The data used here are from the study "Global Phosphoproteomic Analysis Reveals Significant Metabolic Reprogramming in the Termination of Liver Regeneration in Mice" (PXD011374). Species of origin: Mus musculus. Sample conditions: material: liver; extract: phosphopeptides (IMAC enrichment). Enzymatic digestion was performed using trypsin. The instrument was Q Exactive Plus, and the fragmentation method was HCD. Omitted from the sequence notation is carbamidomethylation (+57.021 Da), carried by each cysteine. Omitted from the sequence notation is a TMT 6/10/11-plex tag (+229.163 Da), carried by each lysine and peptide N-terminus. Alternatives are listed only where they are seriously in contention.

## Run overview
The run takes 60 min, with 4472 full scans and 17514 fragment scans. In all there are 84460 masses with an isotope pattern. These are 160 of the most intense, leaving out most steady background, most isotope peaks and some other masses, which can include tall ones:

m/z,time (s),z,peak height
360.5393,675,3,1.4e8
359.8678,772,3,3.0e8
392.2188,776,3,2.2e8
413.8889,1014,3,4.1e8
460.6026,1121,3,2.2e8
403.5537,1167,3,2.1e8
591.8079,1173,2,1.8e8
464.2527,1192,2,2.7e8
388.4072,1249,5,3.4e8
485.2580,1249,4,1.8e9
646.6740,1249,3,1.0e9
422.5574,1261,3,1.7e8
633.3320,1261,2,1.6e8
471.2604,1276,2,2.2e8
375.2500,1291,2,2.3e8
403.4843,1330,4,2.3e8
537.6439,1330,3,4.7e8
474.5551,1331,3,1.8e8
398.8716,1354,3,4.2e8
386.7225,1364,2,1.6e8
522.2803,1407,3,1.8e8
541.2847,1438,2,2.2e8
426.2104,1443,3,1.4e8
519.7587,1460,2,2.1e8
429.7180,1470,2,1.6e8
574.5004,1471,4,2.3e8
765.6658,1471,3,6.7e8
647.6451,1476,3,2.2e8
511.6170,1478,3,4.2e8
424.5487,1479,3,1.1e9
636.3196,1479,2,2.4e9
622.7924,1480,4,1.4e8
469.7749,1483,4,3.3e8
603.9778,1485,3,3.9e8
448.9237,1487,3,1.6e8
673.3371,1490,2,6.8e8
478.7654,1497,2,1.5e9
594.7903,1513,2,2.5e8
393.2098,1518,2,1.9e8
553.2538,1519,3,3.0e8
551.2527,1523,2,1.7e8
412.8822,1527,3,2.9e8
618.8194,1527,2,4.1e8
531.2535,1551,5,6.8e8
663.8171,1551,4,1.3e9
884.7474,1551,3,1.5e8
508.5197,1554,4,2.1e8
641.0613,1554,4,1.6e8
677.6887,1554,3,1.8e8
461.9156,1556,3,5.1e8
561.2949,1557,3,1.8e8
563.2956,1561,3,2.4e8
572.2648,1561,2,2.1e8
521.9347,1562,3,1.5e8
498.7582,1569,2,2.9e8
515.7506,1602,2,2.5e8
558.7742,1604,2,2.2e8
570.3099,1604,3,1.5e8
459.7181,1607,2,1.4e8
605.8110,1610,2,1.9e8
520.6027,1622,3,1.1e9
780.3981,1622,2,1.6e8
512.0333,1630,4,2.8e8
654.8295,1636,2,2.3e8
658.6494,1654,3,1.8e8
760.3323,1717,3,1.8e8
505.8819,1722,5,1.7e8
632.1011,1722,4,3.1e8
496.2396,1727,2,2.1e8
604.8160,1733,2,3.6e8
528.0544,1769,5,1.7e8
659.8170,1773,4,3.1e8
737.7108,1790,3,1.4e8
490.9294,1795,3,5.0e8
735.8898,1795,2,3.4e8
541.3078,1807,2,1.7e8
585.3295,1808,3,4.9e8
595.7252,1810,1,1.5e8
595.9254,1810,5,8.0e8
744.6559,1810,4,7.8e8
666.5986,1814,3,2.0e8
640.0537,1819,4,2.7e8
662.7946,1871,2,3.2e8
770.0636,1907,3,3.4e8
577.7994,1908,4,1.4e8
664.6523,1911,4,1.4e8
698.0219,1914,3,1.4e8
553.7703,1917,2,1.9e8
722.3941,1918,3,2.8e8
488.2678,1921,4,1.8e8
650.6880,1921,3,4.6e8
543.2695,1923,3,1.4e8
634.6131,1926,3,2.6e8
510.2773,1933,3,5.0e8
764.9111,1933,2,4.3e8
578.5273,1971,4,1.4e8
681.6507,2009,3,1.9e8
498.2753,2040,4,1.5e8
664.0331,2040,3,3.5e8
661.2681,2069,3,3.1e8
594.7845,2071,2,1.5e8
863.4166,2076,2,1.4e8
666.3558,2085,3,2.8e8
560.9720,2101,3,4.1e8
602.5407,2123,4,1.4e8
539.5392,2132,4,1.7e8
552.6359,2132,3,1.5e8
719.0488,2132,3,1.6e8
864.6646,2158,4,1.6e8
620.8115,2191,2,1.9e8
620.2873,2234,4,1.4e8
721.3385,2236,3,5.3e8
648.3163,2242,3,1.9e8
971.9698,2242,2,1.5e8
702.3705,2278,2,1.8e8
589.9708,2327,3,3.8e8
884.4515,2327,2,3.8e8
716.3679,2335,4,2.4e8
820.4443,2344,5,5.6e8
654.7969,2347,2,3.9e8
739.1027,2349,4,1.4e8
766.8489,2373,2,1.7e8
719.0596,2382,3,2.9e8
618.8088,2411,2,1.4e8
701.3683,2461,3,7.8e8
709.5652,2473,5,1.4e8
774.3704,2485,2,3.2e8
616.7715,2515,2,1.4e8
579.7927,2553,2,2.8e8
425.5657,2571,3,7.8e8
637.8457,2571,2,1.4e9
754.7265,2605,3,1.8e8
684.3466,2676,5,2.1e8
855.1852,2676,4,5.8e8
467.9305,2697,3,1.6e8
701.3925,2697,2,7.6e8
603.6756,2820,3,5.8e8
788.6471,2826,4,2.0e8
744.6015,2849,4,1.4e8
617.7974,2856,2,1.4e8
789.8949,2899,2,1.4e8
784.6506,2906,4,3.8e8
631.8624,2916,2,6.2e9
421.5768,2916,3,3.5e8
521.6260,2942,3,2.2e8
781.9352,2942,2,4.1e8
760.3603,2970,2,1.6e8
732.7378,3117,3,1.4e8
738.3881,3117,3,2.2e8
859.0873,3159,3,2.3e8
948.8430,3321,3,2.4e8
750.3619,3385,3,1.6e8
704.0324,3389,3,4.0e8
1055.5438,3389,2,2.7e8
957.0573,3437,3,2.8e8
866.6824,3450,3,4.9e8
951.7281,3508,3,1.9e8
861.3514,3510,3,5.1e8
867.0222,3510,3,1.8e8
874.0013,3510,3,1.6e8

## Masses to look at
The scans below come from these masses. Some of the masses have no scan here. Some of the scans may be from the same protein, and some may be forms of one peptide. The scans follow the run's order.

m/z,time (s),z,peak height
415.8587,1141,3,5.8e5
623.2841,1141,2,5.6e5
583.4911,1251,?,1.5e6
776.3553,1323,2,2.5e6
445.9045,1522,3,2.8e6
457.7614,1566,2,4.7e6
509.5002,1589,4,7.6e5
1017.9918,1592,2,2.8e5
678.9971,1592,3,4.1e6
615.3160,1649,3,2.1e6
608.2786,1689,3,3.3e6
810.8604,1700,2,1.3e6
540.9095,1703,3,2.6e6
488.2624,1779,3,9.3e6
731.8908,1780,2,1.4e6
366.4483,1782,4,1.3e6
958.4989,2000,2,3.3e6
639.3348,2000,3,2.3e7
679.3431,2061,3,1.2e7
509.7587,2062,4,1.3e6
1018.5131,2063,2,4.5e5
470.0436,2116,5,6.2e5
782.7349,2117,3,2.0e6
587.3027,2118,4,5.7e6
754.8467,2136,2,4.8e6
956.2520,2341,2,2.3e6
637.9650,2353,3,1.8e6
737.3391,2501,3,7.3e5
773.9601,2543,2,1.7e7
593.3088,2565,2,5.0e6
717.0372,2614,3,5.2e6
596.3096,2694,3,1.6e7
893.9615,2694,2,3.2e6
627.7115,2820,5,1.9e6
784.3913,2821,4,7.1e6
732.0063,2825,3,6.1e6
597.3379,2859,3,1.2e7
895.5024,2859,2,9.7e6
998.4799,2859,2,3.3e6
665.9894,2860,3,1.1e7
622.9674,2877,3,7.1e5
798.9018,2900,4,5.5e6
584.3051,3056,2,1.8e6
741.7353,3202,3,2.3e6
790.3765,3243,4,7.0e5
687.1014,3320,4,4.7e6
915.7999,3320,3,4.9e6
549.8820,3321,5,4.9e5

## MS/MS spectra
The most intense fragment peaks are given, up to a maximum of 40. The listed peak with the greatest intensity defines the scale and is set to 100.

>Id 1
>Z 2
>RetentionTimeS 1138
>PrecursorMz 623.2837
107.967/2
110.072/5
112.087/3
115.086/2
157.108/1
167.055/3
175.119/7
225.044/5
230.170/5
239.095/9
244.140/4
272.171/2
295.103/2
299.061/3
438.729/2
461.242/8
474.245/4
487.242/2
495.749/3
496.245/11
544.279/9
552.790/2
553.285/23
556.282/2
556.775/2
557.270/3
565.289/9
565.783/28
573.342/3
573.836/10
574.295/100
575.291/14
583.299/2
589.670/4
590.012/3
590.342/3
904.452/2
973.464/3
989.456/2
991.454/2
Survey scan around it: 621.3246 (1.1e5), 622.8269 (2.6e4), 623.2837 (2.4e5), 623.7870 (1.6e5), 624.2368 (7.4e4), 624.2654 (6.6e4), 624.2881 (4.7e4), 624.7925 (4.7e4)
Fragment annotation: 112.087 [immonium R-17], 157.108 [y1-18], 175.119 [y1], 230.170 [whole tag], 244.140 [y2-98], 487.242 [b8-98^2], 574.295 [parent-98^2], 904.452 [b7], 973.464 [b8-98]
Best candidate: GMGGSRES(+79.97)R
Assignment confidence: strong, 90%

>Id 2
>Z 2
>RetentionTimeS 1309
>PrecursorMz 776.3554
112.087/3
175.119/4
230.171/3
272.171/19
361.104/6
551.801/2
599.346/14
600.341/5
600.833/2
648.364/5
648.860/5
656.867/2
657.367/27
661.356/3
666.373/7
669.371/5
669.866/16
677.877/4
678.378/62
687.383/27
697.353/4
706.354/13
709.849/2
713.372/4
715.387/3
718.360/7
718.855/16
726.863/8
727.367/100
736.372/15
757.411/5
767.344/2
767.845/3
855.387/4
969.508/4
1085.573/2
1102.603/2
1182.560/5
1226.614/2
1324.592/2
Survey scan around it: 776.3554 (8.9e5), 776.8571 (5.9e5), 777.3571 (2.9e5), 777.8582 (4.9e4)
Fragment annotation: 112.087 [immonium R-17], 175.119 [y1], 230.171 [whole tag], 272.171 [y2], 599.346 [b4-98], 727.367 [parent-98^2], 757.411 [y6-98], 767.344 [parent-18^2], 767.845 [parent-17^2], 855.387 [y6], 1182.560 [b8-98]
Best candidate: SRGS(+79.97)PRYS(+79.97)PR
Assignment confidence: moderate, 75%
Other candidates: S(+79.97)RGSPRYS(+79.97)PR - very weak, 15%

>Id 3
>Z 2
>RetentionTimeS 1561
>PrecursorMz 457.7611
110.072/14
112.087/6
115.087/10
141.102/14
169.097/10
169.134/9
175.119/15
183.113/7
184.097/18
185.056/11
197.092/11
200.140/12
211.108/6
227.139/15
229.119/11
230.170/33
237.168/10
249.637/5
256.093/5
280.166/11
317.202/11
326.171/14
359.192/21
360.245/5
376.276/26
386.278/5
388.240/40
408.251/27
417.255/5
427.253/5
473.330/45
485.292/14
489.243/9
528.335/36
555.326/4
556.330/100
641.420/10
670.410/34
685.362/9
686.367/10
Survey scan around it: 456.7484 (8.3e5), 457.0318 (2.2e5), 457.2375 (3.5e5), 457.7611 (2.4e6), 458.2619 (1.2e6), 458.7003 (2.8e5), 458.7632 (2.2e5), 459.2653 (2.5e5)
Fragment annotation: no assignments
Best candidate: not identified

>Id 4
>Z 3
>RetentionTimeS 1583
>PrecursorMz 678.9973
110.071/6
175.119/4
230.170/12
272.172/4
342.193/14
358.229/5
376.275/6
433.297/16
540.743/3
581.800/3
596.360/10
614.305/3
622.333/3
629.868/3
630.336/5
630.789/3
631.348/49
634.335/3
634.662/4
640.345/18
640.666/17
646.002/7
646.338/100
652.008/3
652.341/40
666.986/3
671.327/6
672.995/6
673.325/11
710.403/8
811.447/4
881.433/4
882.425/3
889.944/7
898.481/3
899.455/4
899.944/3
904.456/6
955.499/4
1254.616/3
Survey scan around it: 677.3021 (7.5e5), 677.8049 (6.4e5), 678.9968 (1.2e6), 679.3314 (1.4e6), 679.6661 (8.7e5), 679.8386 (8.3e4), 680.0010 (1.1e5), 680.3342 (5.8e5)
Fragment annotation: 230.170 [whole tag], 342.193 [b5-98^2], 376.275 [y1], 433.297 [y2], 540.743 [b9^2], 596.360 [y3], 614.305 [b12-98^2], 646.338 [parent-98^3], 671.327 [b13-98^2], 672.995 [parent-18^3], 673.325 [parent-17^3], 710.403 [y4], 811.447 [y5], 898.481 [y6], 955.499 [y7], 1254.616 [y11]
Best candidate: GNRGS(+79.97)GGGQGSTNYGK
Assignment confidence: very strong, 99%

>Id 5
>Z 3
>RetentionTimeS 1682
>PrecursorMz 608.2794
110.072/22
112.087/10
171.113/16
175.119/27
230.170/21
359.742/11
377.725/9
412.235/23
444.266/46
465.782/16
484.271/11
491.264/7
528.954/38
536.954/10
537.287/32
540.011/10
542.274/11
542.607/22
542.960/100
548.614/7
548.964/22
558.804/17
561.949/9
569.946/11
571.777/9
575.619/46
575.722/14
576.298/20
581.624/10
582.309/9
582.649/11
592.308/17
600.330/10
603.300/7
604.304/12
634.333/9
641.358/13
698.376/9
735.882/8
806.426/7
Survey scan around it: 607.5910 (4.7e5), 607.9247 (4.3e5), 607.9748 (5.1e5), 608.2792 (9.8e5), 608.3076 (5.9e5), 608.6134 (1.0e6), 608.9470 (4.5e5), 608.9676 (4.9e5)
Fragment annotation: 112.087 [immonium R-17], 175.119 [y1], 230.170 [whole tag], 377.725 [b5^2], 412.235 [b6-98^2], 444.266 [b2], 575.619 [parent-98^3]
Best candidate: VDGPRS(+79.97)PSYGRS(+79.97)R
Assignment confidence: weak, 55%
Other candidates: VDGPRS(+79.97)PS(+79.97)YGRSR - very weak, 20%; VDGPRS(+79.97)PSY(+79.97)GRSR - very weak, 5%

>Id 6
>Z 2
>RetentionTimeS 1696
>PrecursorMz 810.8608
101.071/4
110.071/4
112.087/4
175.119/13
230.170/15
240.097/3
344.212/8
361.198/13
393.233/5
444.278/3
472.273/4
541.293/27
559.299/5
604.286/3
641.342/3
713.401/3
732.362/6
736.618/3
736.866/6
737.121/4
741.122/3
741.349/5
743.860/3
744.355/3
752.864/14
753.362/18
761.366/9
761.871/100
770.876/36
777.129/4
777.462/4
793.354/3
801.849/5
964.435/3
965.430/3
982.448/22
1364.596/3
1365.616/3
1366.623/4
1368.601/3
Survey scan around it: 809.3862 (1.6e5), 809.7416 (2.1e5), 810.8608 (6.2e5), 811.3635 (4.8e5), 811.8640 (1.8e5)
Fragment annotation: 101.071 [immonium Q], 110.071 [immonium H], 112.087 [immonium R-17], 175.119 [y1], 230.170 [whole tag], 344.212 [b1], 361.198 [y2], 444.278 [a2], 472.273 [b2], 541.293 [b3-98], 604.286 [y5], 741.349 [y6], 761.871 [parent-98^2], 793.354 [b5], 801.849 [parent-18^2], 964.435 [y9-18], 965.430 [y9-17], 982.448 [y9]
Best candidate: NQS(+79.97)PGSHGGEWR
Assignment confidence: very strong, 99%

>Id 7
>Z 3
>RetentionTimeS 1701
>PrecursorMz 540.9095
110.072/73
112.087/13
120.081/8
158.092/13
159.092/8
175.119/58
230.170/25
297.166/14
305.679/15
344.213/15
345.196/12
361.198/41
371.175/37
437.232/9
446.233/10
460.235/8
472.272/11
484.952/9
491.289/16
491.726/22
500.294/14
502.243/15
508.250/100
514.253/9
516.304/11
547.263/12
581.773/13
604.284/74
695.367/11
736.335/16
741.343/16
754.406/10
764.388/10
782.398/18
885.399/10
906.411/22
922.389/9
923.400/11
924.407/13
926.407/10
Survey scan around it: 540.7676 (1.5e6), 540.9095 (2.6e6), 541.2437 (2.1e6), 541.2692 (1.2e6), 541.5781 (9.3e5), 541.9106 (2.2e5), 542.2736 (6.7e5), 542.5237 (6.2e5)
The same neutral mass as scan 6, in a different charge state and at about the same time. Shared peaks include scan 6's b1, b2, y1, y2, y5 and y6.
Fragment annotation: 110.072 [immonium H], 112.087 [immonium R-17], 158.092 [y1-17], 159.092 [immonium W], 175.119 [y1], 230.170 [whole tag], 344.213 [b1], 361.198 [y2], 371.175 [y6^2], 460.235 [b7-98^2], 472.272 [b2], 491.726 [y9^2], 508.250 [parent-98^3], 547.263 [y4], 581.773 [b10-98^2], 604.284 [y5], 695.367 [b5-98], 741.343 [y6], 782.398 [b6-98], 885.399 [y8]
Best candidate: NQS(+79.97)PGSHGGEWR
Assignment confidence: very strong, 99%

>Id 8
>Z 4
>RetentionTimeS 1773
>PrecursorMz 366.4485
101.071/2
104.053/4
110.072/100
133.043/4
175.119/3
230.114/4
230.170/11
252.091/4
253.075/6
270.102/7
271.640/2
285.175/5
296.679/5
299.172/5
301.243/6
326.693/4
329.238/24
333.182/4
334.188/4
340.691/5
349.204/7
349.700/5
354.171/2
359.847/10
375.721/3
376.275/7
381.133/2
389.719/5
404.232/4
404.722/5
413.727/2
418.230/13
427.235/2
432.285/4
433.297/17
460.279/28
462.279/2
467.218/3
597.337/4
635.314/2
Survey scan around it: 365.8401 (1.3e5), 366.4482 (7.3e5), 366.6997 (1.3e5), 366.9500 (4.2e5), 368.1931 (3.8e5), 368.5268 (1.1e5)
Fragment annotation: 110.072 [immonium H], 230.170 [whole tag], 296.679 [b3-98^2], 359.847 [y7^3], 376.275 [y1], 389.719 [b4-98^2], 418.230 [b5-98^2], 433.297 [y2], 467.218 [b5^2]
Best candidate: RHS(+79.97)WGPGK
Assignment confidence: very strong, 99%

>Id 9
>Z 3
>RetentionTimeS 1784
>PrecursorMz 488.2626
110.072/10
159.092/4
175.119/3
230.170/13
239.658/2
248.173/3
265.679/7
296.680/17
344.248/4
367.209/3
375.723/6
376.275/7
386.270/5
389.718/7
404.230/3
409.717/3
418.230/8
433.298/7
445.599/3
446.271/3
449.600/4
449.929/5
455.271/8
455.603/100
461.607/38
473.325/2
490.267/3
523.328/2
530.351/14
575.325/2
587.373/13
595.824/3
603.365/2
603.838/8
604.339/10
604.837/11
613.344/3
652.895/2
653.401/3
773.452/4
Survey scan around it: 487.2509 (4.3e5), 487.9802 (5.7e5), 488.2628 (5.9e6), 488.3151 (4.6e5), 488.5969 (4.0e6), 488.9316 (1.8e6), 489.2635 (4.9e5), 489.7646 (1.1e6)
Fragment annotation: 110.072 [immonium H], 159.092 [immonium W], 230.170 [whole tag], 265.679 [y3^2], 296.680 [b3-98^2], 376.275 [y1], 386.270 [b1], 389.718 [b4-98^2], 418.230 [b5-98^2], 433.298 [y2], 455.603 [parent-98^3], 490.267 [y7-98^2], 523.328 [b2], 530.351 [y3], 587.373 [y4], 773.452 [y5]
Best candidate: RHS(+79.97)WGPGK
Assignment confidence: very strong, 99%

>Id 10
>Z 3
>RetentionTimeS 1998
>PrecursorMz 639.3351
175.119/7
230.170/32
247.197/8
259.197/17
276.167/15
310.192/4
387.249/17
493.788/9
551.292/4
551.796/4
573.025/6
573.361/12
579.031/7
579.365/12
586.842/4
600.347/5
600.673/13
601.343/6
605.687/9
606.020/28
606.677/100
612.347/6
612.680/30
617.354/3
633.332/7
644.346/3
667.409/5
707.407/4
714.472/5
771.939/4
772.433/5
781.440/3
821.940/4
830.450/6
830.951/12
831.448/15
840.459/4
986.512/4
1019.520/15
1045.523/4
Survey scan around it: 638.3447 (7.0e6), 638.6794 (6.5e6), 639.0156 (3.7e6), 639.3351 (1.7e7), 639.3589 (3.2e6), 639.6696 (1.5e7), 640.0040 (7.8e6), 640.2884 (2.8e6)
Fragment annotation: 175.119 [y1], 230.170 [whole tag], 276.167 [y2], 387.249 [b3^2], 493.788 [b6-98^2], 586.842 [b8-98^2], 606.677 [parent-98^3], 633.332 [parent-18^3], 707.407 [b10-98^2], 771.939 [b11-98^2], 1045.523 [y10-98]
Best candidate: AKDSGS(+79.97)VSLQETR
Assignment confidence: weak, 60%
Other candidates: AKDS(+79.97)GSVSLQETR - very weak, 25%; AKDSGSVS(+79.97)LQETR - very weak, 15%

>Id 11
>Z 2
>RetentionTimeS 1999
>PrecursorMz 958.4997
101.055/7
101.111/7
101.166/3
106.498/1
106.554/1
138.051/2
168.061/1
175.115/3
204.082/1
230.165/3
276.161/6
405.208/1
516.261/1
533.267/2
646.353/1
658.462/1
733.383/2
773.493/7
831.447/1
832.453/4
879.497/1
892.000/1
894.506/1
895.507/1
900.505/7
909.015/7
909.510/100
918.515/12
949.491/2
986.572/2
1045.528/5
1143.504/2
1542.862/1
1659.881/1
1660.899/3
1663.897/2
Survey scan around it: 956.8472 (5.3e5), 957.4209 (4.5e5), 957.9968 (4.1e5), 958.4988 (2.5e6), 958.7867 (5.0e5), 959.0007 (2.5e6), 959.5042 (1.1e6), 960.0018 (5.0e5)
Fragment annotation: 405.208 [y3], 533.267 [y4], 646.353 [y5], 658.462 [b2], 733.383 [y6], 773.493 [b3], 832.453 [y7], 909.510 [parent-98^2], 949.491 [parent-18^2], 986.572 [b6-98], 1045.528 [y10-98], 1143.504 [y10], 1542.862 [b11-98]
Best candidate: AKDS(+79.97)GSVSLQETR
Assignment confidence: weak, 50%
Other candidates: AKDSGS(+79.97)VSLQETR - weak, 45%

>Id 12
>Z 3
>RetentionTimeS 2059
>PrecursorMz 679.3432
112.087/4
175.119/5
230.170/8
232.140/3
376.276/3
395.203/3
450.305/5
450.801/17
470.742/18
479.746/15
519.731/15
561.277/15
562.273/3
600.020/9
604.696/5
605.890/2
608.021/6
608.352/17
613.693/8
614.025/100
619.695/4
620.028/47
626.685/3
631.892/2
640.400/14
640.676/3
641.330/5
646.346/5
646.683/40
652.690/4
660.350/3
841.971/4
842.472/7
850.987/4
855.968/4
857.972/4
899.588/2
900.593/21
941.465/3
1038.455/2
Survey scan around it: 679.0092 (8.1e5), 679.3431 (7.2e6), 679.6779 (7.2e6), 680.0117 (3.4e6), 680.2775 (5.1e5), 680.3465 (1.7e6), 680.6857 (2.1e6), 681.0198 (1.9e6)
Fragment annotation: 112.087 [immonium R-17], 175.119 [y1], 230.170 [whole tag], 232.140 [y2], 395.203 [y3], 450.801 [b4^2], 519.731 [y9-98^2], 561.277 [y5-98], 605.890 [b7^2], 640.400 [b8-98^2], 646.683 [parent-98^3], 900.593 [b4], 1038.455 [y9-98]
Best candidate: VKVDGPRS(+79.97)PS(+79.97)YGR
Assignment confidence: very strong, 99%

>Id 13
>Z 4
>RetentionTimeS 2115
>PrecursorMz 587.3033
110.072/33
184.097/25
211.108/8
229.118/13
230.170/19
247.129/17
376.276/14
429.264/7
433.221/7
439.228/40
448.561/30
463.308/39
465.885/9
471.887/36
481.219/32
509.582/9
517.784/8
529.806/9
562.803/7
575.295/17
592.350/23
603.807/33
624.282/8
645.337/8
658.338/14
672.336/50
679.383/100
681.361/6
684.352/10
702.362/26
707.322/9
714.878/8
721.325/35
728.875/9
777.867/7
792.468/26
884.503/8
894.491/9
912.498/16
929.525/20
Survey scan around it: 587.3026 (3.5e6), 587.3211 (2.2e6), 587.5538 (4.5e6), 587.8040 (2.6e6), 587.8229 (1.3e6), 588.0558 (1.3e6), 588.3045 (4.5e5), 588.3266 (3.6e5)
Fragment annotation: 110.072 [immonium H], 230.170 [whole tag], 376.276 [y1], 463.308 [y2], 481.219 [b10^3], 517.784 [b7-98^2], 562.803 [parent-98^4], 575.295 [b8-98^2], 592.350 [y3], 603.807 [b9-98^2], 624.282 [b8^2], 672.336 [b10-98^2], 679.383 [y4], 721.325 [b10^2], 728.875 [b11-98^2], 777.867 [b11^2], 792.468 [y5]
Best candidate: AEHLRES(+79.97)N(+0.98)GHLISESK
Assignment confidence: strong, 90%

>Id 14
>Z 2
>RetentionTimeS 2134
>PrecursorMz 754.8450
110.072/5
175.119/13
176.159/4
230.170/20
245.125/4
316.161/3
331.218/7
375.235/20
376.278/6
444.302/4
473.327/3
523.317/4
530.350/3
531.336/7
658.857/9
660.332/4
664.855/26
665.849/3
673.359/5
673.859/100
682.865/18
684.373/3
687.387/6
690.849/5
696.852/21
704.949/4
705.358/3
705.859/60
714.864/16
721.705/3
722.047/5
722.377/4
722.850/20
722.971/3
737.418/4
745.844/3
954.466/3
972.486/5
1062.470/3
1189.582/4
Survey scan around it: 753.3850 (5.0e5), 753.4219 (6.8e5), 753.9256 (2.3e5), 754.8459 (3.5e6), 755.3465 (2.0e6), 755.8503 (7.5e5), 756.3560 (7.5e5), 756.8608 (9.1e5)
Fragment annotation: 175.119 [y1], 230.170 [whole tag], 245.125 [y2-17], 331.218 [b1], 375.235 [y3], 444.302 [b2], 531.336 [b3], 660.332 [y6-64], 687.387 [b5-98], 705.859 [parent-98^2], 722.850 [parent-64^2], 745.844 [parent-18^2]
Best candidate: TLSSS(+79.97)SM(+15.99)DLSR
Assignment confidence: weak, 45%
Other candidates: TLSS(+79.97)SSM(+15.99)DLSR - weak, 40%; TLSSSS(+79.97)M(+15.99)DLSR - very weak, 10%

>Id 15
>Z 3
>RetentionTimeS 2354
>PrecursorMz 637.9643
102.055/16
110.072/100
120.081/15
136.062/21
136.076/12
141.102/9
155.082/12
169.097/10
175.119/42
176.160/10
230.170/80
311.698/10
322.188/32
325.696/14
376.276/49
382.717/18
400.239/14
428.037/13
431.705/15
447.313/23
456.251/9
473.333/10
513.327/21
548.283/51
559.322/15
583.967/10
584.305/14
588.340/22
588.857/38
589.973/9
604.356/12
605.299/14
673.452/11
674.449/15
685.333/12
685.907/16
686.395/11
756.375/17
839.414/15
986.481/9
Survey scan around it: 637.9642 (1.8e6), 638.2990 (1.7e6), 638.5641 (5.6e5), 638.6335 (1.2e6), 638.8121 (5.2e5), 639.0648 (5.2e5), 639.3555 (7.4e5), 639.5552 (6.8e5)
Fragment annotation: 102.055 [immonium E], 110.072 [immonium H], 120.081 [immonium F], 175.119 [y1], 230.170 [whole tag], 322.188 [y2], 325.696 [b4-98^2], 382.717 [b5-98^2], 400.239 [b2-98], 431.705 [b5^2], 456.251 [b6-98^2], 513.327 [b3-98], 548.283 [y4], 756.375 [y6], 839.414 [y7-64], 986.481 [y8-64]
Best candidate: T(+79.97)SIHNFM(+15.99)AHPEFR
Assignment confidence: weak, 50%
Other candidates: TS(+79.97)IHNFM(+15.99)AHPEFR - weak, 50%

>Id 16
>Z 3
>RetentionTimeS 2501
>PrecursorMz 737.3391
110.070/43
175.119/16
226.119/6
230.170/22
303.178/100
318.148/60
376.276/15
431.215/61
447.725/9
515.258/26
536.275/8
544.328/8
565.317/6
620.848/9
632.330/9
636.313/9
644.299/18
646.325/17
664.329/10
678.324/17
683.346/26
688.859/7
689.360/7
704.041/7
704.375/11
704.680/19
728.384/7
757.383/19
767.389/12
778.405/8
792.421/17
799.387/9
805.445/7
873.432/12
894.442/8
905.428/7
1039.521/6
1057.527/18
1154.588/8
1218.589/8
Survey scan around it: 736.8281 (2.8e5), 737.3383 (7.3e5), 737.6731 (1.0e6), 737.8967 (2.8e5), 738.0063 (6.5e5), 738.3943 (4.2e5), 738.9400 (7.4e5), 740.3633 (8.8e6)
Fragment annotation: 110.070 [immonium H], 175.119 [y1], 230.170 [whole tag], 303.178 [y2], 447.725 [y7^2], 515.258 [y4], 544.328 [b3], 644.299 [y5], 678.324 [b10-98^2], 704.680 [parent-98^3], 757.383 [y6], 799.387 [b12-98^2], 894.442 [y7], 905.428 [b14-98^2], 1218.589 [b9-98]
Best candidate: NSLM(+15.99)SLS(+79.97)EEHLEPDQR
Assignment confidence: moderate, 65%
Other candidates: NSLM(+15.99)S(+79.97)LSEEHLEPDQR - very weak, 30%

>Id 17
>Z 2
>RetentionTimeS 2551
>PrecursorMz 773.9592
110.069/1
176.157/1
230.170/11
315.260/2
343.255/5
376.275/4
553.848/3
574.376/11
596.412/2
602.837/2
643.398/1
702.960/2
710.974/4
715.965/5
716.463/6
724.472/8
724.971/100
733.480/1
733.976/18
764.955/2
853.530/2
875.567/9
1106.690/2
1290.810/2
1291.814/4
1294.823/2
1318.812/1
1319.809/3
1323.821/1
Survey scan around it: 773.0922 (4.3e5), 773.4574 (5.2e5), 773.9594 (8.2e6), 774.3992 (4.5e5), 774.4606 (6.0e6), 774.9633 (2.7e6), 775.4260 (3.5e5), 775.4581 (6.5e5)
Fragment annotation: 230.170 [whole tag], 315.260 [a1], 343.255 [b1], 376.275 [y1], 553.848 [y8-98^2], 574.376 [y3], 596.412 [b3], 602.837 [y8^2], 643.398 [y4-98], 724.971 [parent-98^2], 764.955 [parent-18^2], 853.530 [y6-98], 875.567 [b6-98], 1106.690 [y8-98]
Best candidate: IPRPLS(+79.97)PTK
Assignment confidence: weak, 60%
Other candidates: LPRPLS(+79.97)PTK - very weak, 35%

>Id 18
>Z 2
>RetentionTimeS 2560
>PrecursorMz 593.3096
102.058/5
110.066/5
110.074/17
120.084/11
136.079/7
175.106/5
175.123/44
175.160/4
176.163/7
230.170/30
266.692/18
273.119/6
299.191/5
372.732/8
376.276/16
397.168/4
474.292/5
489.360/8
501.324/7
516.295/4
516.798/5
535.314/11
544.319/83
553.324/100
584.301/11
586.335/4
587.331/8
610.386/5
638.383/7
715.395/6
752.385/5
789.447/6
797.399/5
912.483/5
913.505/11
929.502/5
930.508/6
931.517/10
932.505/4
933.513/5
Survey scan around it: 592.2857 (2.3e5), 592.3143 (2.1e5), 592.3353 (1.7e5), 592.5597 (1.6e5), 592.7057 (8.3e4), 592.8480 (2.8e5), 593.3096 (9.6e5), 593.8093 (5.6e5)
Fragment annotation: 230.170 [whole tag], 273.119 [y2-17], 299.191 [y5-18^2], 397.168 [b1], 544.319 [parent-98^2], 584.301 [parent-18^2], 586.335 [b4-98], 789.447 [y7], 797.399 [b5], 913.505 [b7-98]
Best candidate: S(+79.97)SSLLVDR
Assignment confidence: strong, 85%

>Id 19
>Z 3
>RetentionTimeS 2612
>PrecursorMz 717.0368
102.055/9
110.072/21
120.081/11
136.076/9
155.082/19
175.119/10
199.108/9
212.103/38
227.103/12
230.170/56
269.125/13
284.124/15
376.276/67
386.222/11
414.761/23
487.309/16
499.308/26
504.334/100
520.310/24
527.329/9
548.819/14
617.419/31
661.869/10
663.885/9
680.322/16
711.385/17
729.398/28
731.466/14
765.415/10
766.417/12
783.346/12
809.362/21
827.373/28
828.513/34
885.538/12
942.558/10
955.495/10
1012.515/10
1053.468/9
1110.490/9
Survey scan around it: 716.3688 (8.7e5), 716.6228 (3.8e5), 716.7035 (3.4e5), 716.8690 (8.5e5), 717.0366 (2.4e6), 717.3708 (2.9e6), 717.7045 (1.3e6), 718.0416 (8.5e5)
Fragment annotation: 102.055 [immonium E], 155.082 [internal GP], 199.108 [internal EP-28], 212.103 [internal PN], 227.103 [internal EP], 230.170 [whole tag], 269.125 [internal GPN], 284.124 [internal PEG], 376.276 [y1], 386.222 [b2-98], 414.761 [y5^2], 487.309 [y2-17], 499.308 [b3-98], 504.334 [y2], 520.310 [y8^2], 548.819 [y9^2], 617.419 [y3], 661.869 [y11^2], 680.322 [b4-18], 729.398 [b5-98], 731.466 [y4], 809.362 [b5-18], 827.373 [b5], 828.513 [y5], 885.538 [y6], 942.558 [y7], 955.495 [b7-98], 1012.515 [b8-98], 1053.468 [b7], 1110.490 [b8]
Best candidate: SS(+79.97)ITEPEGPGGPNIQK
Assignment confidence: moderate, 70%
Other candidates: S(+79.97)SITEPEGPGGPNIQK - very weak, 30%

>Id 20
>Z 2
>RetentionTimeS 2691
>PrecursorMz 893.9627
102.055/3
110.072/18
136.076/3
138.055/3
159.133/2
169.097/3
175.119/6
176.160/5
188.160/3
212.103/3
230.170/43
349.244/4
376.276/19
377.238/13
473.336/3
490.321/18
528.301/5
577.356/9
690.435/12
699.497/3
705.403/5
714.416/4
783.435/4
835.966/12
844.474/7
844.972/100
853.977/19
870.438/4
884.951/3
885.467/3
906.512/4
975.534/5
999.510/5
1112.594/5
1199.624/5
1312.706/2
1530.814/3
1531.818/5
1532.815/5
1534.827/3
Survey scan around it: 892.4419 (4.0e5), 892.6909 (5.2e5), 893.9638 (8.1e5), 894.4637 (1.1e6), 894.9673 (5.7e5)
Fragment annotation: 110.072 [immonium H], 230.170 [whole tag], 349.244 [a1], 376.276 [y1], 377.238 [b1], 490.321 [b2], 577.356 [b3], 690.435 [y4], 714.416 [b4], 783.435 [b5-98], 844.972 [parent-98^2], 884.951 [parent-18^2], 906.512 [y6], 975.534 [y7-98], 999.510 [b7-98], 1112.594 [y8-98], 1199.624 [b9-98], 1312.706 [y10-98]
Best candidate: FLSHS(+79.97)TDSLNK
Assignment confidence: very strong, 98%

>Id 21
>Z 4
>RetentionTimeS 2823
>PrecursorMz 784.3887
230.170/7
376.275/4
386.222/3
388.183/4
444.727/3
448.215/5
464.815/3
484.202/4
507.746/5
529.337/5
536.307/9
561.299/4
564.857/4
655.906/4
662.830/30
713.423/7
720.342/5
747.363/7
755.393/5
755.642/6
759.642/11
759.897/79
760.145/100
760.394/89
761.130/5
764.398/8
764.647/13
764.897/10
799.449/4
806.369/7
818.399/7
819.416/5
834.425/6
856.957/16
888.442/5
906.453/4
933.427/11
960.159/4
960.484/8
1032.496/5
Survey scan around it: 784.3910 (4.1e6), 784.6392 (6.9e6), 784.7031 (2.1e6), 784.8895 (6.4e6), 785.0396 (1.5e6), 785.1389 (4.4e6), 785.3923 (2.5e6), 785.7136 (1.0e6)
Fragment annotation: 230.170 [whole tag], 376.275 [y1], 444.727 [y6-18^2], 464.815 [b4^2], 529.337 [b5^2], 536.307 [y2], 564.857 [b6^2], 655.906 [b8-98^2], 662.830 [y9^2], 713.423 [b9-98^2], 720.342 [y10^2], 759.897 [parent-98^4], 760.145 [parent-98^4 13C], 760.394 [parent-98^4 13C2], 799.449 [b11-98^2], 806.369 [y12^2], 819.416 [y5], 856.957 [b12-98^2], 888.442 [y6-18], 906.453 [y6]
Best candidate: VLKEEALS(+79.97)DGDDFRDSPADCK
Assignment confidence: very strong, 99%

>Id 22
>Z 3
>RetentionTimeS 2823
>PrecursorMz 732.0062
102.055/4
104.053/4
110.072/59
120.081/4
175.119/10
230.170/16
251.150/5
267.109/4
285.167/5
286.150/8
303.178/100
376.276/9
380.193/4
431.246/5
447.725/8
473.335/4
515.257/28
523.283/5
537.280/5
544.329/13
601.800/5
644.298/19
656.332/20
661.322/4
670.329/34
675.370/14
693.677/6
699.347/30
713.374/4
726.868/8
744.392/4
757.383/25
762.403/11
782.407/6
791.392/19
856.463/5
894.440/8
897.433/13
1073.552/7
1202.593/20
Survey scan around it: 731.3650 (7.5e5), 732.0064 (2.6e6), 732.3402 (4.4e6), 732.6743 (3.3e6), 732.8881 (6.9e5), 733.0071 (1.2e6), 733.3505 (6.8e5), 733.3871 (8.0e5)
Fragment annotation: 102.055 [immonium E], 104.053 [immonium M], 110.072 [immonium H], 175.119 [y1], 230.170 [whole tag], 251.150 [internal HL], 267.109 [internal EH], 285.167 [y2-18], 286.150 [y2-17], 303.178 [y2], 380.193 [internal EHL], 431.246 [b2], 447.725 [y7^2], 515.257 [y4], 544.329 [b3], 644.298 [y5], 670.329 [b10-98^2], 675.370 [b4], 699.347 [parent-98^3], 726.868 [b11-98^2], 744.392 [b5-18], 757.383 [y6], 762.403 [b5], 791.392 [b12-98^2], 894.440 [y7], 897.433 [b14-98^2], 1073.552 [b8-98], 1202.593 [b9-98]
Best candidate: NSLMSLS(+79.97)EEHLEPDQR
Assignment confidence: strong, 95%

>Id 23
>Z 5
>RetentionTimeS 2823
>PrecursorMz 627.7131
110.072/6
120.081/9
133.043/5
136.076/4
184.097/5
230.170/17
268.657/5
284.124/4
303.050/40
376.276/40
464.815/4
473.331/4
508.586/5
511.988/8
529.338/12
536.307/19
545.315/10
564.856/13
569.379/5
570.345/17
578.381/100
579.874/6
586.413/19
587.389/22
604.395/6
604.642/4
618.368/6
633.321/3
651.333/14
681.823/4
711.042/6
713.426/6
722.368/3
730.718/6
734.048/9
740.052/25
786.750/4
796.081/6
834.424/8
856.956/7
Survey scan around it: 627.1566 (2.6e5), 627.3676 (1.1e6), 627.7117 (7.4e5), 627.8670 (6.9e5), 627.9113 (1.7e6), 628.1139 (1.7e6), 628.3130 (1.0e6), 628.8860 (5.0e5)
Same neutral mass as scan 21, at another charge and at about the same time. Shared peaks include that scan's b4^2, b5^2, b6^2, y1 and y2.
Fragment annotation: 120.081 [immonium F], 133.043 [immonium C(cam)], 230.170 [whole tag], 268.657 [y2^2], 284.124 [internal PAD], 376.276 [y1], 464.815 [b4^2], 529.338 [b5^2], 536.307 [y2], 564.856 [b6^2], 633.321 [y3-18], 651.333 [y3], 713.426 [b9-98^2], 722.368 [y4], 856.956 [b12-98^2]
Best candidate: VLKEEALS(+79.97)DGDDFRDSPADCK
Assignment confidence: moderate, 75%
Other candidates: VLKEEALSDGDDFRDS(+79.97)PADCK - very weak, 15%

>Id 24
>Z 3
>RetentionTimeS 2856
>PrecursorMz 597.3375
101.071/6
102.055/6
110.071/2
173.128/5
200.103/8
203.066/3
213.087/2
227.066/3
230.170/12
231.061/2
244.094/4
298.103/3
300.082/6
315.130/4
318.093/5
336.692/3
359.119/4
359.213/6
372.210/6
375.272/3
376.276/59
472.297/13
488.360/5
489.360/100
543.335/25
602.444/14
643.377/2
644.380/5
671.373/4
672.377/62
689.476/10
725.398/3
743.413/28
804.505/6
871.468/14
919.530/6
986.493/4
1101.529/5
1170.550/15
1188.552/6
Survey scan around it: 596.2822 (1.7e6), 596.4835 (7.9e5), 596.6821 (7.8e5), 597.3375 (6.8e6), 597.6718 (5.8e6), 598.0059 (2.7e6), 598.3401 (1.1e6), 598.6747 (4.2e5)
Fragment annotation: 101.071 [immonium Q], 102.055 [immonium E], 200.103 [internal AQ], 203.066 [internal DS], 230.170 [whole tag], 231.061 [internal DD], 244.094 [internal QD], 300.082 [internal DDS-18], 315.130 [internal AQD], 318.093 [internal DDS], 359.119 [internal QDD], 359.213 [b1], 376.276 [y1], 472.297 [b2], 489.360 [y2], 543.335 [b3], 602.444 [y3], 644.380 [a4], 672.377 [b4], 689.476 [y4], 725.398 [b5-18], 743.413 [b5], 804.505 [y5], 871.468 [b6], 919.530 [y6], 986.493 [b7], 1101.529 [b8], 1170.550 [b9-18], 1188.552 [b9]
Best candidate: ELAEAQDDSILK
Assignment confidence: very strong, 99%

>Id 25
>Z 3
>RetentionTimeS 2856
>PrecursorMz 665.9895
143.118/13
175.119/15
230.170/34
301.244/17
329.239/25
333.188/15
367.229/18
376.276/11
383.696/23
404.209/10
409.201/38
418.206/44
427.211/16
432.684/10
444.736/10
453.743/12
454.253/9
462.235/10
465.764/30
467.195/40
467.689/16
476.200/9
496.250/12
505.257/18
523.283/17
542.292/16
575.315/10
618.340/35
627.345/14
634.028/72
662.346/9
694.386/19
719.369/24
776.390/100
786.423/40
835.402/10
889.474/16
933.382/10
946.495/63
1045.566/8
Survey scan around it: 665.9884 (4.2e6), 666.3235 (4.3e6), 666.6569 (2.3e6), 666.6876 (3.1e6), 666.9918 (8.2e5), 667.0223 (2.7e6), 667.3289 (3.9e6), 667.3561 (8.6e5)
Fragment annotation: 175.119 [y1], 230.170 [whole tag], 333.188 [y3], 367.229 [b1], 383.696 [b5-98^2], 427.211 [b6-98^2], 432.684 [b5^2], 462.235 [y4], 467.195 [b6-18^2], 476.200 [b6^2], 505.257 [b8-98^2], 523.283 [y11^2], 575.315 [y5], 662.346 [y6], 719.369 [y7], 776.390 [y8], 889.474 [y9], 933.382 [b6-18], 946.495 [y10], 1045.566 [y11]
Best candidate: HSS(+79.97)WGSVGLGGSLEASR
Assignment confidence: moderate, 80%
Other candidates: HS(+79.97)SWGSVGLGGSLEASR - very weak, 15%

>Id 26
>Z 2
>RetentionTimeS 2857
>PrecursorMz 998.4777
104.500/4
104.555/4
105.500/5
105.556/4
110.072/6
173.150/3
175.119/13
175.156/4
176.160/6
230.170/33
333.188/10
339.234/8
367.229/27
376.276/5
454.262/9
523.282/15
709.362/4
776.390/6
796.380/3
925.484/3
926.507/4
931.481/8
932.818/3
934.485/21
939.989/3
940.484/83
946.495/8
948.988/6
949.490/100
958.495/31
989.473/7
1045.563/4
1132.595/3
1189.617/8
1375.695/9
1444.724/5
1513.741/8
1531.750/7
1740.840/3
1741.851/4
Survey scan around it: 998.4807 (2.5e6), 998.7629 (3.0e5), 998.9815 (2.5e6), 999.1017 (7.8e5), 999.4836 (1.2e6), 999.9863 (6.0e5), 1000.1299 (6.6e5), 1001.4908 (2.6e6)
Fragment annotation: 110.072 [immonium H], 175.119 [y1], 230.170 [whole tag], 333.188 [y3], 339.234 [a1], 367.229 [b1], 454.262 [b2], 523.282 [y11^2], 709.362 [b4-98], 776.390 [y8], 946.495 [y10], 949.490 [parent-98^2], 989.473 [parent-18^2], 1045.563 [y11], 1132.595 [y12], 1189.617 [y13], 1375.695 [y14], 1444.724 [y15-98], 1531.750 [y16-98]
Best candidate: HSS(+79.97)WGSVGLGGSLEASR
Assignment confidence: very strong, 98%

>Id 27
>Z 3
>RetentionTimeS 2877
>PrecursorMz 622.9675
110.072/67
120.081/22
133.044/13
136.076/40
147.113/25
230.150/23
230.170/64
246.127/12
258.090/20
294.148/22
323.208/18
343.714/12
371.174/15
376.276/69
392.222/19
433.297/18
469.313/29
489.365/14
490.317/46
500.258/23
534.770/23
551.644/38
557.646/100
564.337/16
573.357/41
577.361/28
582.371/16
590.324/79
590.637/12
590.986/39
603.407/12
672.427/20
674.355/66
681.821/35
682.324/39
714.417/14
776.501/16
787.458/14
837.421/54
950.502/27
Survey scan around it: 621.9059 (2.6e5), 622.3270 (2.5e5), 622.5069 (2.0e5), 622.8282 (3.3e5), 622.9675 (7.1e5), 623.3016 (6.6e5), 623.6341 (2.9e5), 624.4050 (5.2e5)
Compared with scan 20, the neutral mass is about 79.97 Da heavier. Shared peaks include that scan's b2, b3, b4 and y1.
Fragment annotation: 110.072 [immonium H], 120.081 [immonium F], 230.170 [whole tag], 376.276 [y1], 392.222 [b5-98^2], 490.317 [b2], 500.258 [b7-98^2], 577.361 [b3], 603.407 [y3], 672.427 [y4-98], 714.417 [b4], 787.458 [y5-98]
Best candidate: FLSHS(+79.97)TDS(+79.97)LNK
Assignment confidence: strong, 95%

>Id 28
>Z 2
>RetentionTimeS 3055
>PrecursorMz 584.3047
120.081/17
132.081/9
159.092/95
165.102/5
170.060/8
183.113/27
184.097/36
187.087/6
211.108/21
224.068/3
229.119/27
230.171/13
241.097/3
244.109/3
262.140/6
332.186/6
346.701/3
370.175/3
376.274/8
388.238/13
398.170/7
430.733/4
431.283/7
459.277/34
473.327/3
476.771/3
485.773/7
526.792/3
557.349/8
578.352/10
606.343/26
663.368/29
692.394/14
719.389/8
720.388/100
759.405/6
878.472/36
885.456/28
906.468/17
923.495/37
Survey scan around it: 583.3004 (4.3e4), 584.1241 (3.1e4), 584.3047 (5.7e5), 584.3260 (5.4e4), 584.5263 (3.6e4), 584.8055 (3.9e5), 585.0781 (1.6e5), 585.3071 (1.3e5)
Fragment annotation: no assignments
Best candidate: unassigned

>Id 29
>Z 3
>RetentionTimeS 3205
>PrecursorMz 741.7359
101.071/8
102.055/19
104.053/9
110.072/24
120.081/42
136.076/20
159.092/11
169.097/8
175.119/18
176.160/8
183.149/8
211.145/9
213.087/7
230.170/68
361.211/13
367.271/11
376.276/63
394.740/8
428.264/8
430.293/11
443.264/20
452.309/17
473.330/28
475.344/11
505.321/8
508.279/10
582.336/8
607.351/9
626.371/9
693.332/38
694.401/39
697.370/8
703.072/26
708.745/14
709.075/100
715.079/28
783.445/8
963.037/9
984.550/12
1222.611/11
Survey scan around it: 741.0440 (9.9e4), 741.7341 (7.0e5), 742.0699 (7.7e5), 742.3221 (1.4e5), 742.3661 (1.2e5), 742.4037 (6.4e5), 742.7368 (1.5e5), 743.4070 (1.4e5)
Fragment annotation: 104.053 [immonium M], 120.081 [immonium F], 159.092 [immonium W], 230.170 [whole tag], 361.211 [b1], 367.271 [y2^2], 376.276 [y1], 452.309 [y4-98^2], 508.279 [b2], 607.351 [b3], 709.075 [parent-98^3], 984.550 [y4-17], 1222.611 [b9]
Best candidate: MFVGGLSWDTS(+79.97)KK
Assignment confidence: moderate, 65%
Other candidates: MFVGGLSWDT(+79.97)SKK - very weak, 30%

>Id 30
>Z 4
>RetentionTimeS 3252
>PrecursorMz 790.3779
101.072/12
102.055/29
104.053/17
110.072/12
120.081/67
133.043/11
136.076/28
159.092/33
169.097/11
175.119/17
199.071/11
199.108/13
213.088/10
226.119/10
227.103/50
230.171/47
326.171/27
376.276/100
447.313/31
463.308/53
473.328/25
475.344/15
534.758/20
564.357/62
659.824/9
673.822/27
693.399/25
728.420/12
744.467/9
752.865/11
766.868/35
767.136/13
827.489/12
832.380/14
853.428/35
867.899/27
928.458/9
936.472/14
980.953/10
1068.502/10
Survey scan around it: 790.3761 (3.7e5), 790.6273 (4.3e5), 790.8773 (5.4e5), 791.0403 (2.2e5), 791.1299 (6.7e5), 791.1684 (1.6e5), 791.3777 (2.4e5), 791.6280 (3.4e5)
Fragment annotation: 102.055 [immonium E], 104.053 [immonium M], 120.081 [immonium F], 133.043 [immonium C(cam)], 136.076 [immonium Y], 159.092 [immonium W], 169.097 [internal AP], 199.108 [internal PE-28], 227.103 [internal PE], 230.171 [whole tag], 326.171 [internal PEV], 376.276 [y1], 463.308 [y2], 534.758 [b7-18^2], 564.357 [y3], 673.822 [b9^2], 693.399 [y4], 766.868 [b10^2], 832.380 [b11^2], 853.428 [y5], 867.899 [b12^2], 936.472 [y6-64], 980.953 [b14^2], 1068.502 [b7-18]
Best candidate: RDSFIGT(+79.97)PYWMAPEVVM(+15.99)CETSK
Assignment confidence: weak, 45%
Other candidates: RDSFIGTPY(+79.97)WMAPEVVM(+15.99)CETSK - very weak, 25%; RDS(+79.97)FIGTPYWMAPEVVM(+15.99)CETSK - very weak, 20%

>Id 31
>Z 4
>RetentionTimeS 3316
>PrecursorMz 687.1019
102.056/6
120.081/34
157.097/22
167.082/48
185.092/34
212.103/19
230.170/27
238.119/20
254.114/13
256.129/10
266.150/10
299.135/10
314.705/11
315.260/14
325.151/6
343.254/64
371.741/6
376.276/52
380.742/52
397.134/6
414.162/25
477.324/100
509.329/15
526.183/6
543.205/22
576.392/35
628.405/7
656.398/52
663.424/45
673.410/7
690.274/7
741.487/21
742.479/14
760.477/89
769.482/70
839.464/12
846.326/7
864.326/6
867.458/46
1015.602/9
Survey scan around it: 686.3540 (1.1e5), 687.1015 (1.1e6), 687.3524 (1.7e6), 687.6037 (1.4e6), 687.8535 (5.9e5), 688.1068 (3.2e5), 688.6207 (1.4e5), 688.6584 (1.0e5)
Fragment annotation: 102.056 [immonium E], 120.081 [immonium F], 157.097 [internal SP-28], 167.082 [internal SP-18], 185.092 [internal SP], 212.103 [internal PN], 230.170 [whole tag], 238.119 [internal PSA-18], 256.129 [internal PSA], 299.135 [internal PNS], 315.260 [a1], 343.254 [b1], 371.741 [y5-18^2], 376.276 [y1], 380.742 [y5^2], 414.162 [internal PNSD], 477.324 [y2], 509.329 [b3-98], 543.205 [internal PNSDE], 576.392 [y3], 656.398 [b4-98], 663.424 [y4], 690.274 [internal PNSDEF], 760.477 [y5], 769.482 [b5-98], 839.464 [a5], 867.458 [b5], 1015.602 [y8]
Best candidate: IPS(+79.97)FLPNSDEFSSPSAPSVTK
Assignment confidence: very strong, 99%

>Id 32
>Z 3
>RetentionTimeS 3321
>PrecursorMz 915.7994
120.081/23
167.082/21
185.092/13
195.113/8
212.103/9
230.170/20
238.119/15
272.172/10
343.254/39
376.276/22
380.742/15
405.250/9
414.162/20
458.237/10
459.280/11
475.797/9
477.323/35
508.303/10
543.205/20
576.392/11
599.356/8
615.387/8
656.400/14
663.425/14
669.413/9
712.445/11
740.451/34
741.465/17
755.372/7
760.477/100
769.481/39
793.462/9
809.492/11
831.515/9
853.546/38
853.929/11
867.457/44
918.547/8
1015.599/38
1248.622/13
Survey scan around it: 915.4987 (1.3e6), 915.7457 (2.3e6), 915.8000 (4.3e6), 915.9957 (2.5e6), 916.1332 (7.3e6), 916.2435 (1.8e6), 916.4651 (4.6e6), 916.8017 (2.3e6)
Same neutral mass as scan 31, at another charge and at about the same time. Recurring here: scan 31's b5, y1, y2, y3, y4, y5, y5^2 and y8.
Fragment annotation: 120.081 [immonium F], 167.082 [internal SP-18], 185.092 [internal SP], 212.103 [internal PN], 230.170 [whole tag], 343.254 [b1], 376.276 [y1], 380.742 [y5^2], 414.162 [internal PNSD], 477.323 [y2], 508.303 [y8^2], 543.205 [internal PNSDE], 576.392 [y3], 656.400 [b4-98], 663.425 [y4], 760.477 [y5], 769.481 [b5-98], 831.515 [y6], 867.457 [b5], 918.547 [y7], 1015.599 [y8]
Best candidate: IPS(+79.97)FLPNSDEFSSPSAPSVTK
Assignment confidence: very strong, 99%

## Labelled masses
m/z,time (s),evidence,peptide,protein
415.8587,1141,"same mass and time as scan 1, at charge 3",GMGGSRES(+79.97)R,Eif4h
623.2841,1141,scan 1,GMGGSRES(+79.97)R,Eif4h
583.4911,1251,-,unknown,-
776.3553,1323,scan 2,SRGS(+79.97)PRYS(+79.97)PR (site uncertain),Srsf1
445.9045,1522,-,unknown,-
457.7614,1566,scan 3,unknown,-
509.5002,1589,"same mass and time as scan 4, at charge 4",GNRGS(+79.97)GGGQGSTNYGK,Hnrnpab
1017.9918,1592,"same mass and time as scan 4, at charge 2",GNRGS(+79.97)GGGQGSTNYGK,Hnrnpab
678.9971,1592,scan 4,GNRGS(+79.97)GGGQGSTNYGK,Hnrnpab
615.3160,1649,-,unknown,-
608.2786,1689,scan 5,VDGPRS(+79.97)PSYGRS(+79.97)R (site uncertain),Srsf1
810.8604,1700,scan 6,NQS(+79.97)PGSHGGEWR,Stbd1
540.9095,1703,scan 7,NQS(+79.97)PGSHGGEWR,Stbd1
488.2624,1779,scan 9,RHS(+79.97)WGPGK,Akap13
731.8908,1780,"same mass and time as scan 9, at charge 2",RHS(+79.97)WGPGK,Akap13
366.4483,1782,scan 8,RHS(+79.97)WGPGK,Akap13
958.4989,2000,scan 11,AKDS(+79.97)GSVSLQETR (site uncertain),Slk
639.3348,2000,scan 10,AKDSGS(+79.97)VSLQETR (site uncertain),Slk
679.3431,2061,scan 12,VKVDGPRS(+79.97)PS(+79.97)YGR,Srsf1
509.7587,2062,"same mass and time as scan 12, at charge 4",VKVDGPRS(+79.97)PS(+79.97)YGR,Srsf1
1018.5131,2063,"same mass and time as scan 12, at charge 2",VKVDGPRS(+79.97)PS(+79.97)YGR,Srsf1
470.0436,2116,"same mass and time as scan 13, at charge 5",AEHLRES(+79.97)N(+0.98)GHLISESK,Stbd1
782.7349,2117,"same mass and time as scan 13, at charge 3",AEHLRES(+79.97)N(+0.98)GHLISESK,Stbd1
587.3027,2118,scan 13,AEHLRES(+79.97)N(+0.98)GHLISESK,Stbd1
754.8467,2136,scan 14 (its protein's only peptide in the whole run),TLSSS(+79.97)SM(+15.99)DLSR (site uncertain),Klc2 (rests on one peptide)
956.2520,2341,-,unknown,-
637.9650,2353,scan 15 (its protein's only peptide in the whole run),T(+79.97)SIHNFM(+15.99)AHPEFR (site uncertain),Atp2b2 (rests on one peptide)
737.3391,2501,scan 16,NSLM(+15.99)SLS(+79.97)EEHLEPDQR (site uncertain),Akap13
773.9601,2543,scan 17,IPRPLS(+79.97)PTK (I or L uncertain),Ppp1r13b (or a close relative)
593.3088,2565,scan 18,S(+79.97)SSLLVDR,Stbd1
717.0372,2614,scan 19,SS(+79.97)ITEPEGPGGPNIQK (site uncertain),Ppp1r13b
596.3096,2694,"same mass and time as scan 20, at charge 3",FLSHS(+79.97)TDSLNK,Akap13
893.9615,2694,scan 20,FLSHS(+79.97)TDSLNK,Akap13
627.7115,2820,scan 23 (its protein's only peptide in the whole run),VLKEEALS(+79.97)DGDDFRDSPADCK (site uncertain),Xpc (rests on one peptide)
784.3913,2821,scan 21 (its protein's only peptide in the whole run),VLKEEALS(+79.97)DGDDFRDSPADCK,Xpc (rests on one peptide)
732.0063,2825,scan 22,NSLMSLS(+79.97)EEHLEPDQR,Akap13
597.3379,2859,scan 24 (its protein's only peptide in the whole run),ELAEAQDDSILK,Atp5me (rests on one peptide)
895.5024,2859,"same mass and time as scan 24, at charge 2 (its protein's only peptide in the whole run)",ELAEAQDDSILK,Atp5me (rests on one peptide)
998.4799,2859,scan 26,HSS(+79.97)WGSVGLGGSLEASR,Stbd1
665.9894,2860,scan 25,HSS(+79.97)WGSVGLGGSLEASR (site uncertain),Stbd1
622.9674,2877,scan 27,FLSHS(+79.97)TDS(+79.97)LNK,Akap13
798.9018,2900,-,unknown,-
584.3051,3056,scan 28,unknown,-
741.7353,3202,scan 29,MFVGGLSWDTS(+79.97)KK (site uncertain),Hnrnpab
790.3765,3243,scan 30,RDSFIGT(+79.97)PYWMAPEVVM(+15.99)CETSK (site uncertain),Slk
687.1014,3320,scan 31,IPS(+79.97)FLPNSDEFSSPSAPSVTK,Akap13
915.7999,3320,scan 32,IPS(+79.97)FLPNSDEFSSPSAPSVTK,Akap13
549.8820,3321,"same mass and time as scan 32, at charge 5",IPS(+79.97)FLPNSDEFSSPSAPSVTK,Akap13

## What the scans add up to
- Scans 2, 5 and 12: 3 peptides of Serine/arginine-rich splicing factor 1 (Srsf1, Q6PDM2). These scans cover residues 192-206 and 231-240 of its 248 residues.
- Scans 4 and 29: 2 peptides of Heterogeneous nuclear ribonucleoprotein A/B (Hnrnpab, Q99020). These scans cover residues 77-89 and 256-271 of its 285 residues.
- Scans 6, 7, 13, 18, 25 and 26: 4 peptides of Starch-binding domain-containing protein 1 (Stbd1, Q8C7E7). These scans cover residues 76-91, 135-146, 167-174 and 194-210 of its 338 residues.
- Scans 8, 9, 16, 20, 22, 27, 31 and 32: 4 peptides of A-kinase anchor protein 13 (Akap13, E9Q394). These scans cover residues 1530-1537, 1607-1622, 1888-1898 and 2661-2681 of its 2776 residues.
- Scans 10, 11 and 30: 2 peptides of STE20-like serine/threonine-protein kinase (Slk, O54988). These scans cover residues 187-208 and 772-784 of its 1233 residues.
- Scans 17 and 19: 2 peptides of Apoptosis-stimulating of p53 protein 1 (Ppp1r13b, Q62415). These scans cover residues 664-672 and 707-722 of its 1087 residues. 1 of the peptides could also come from a close relative.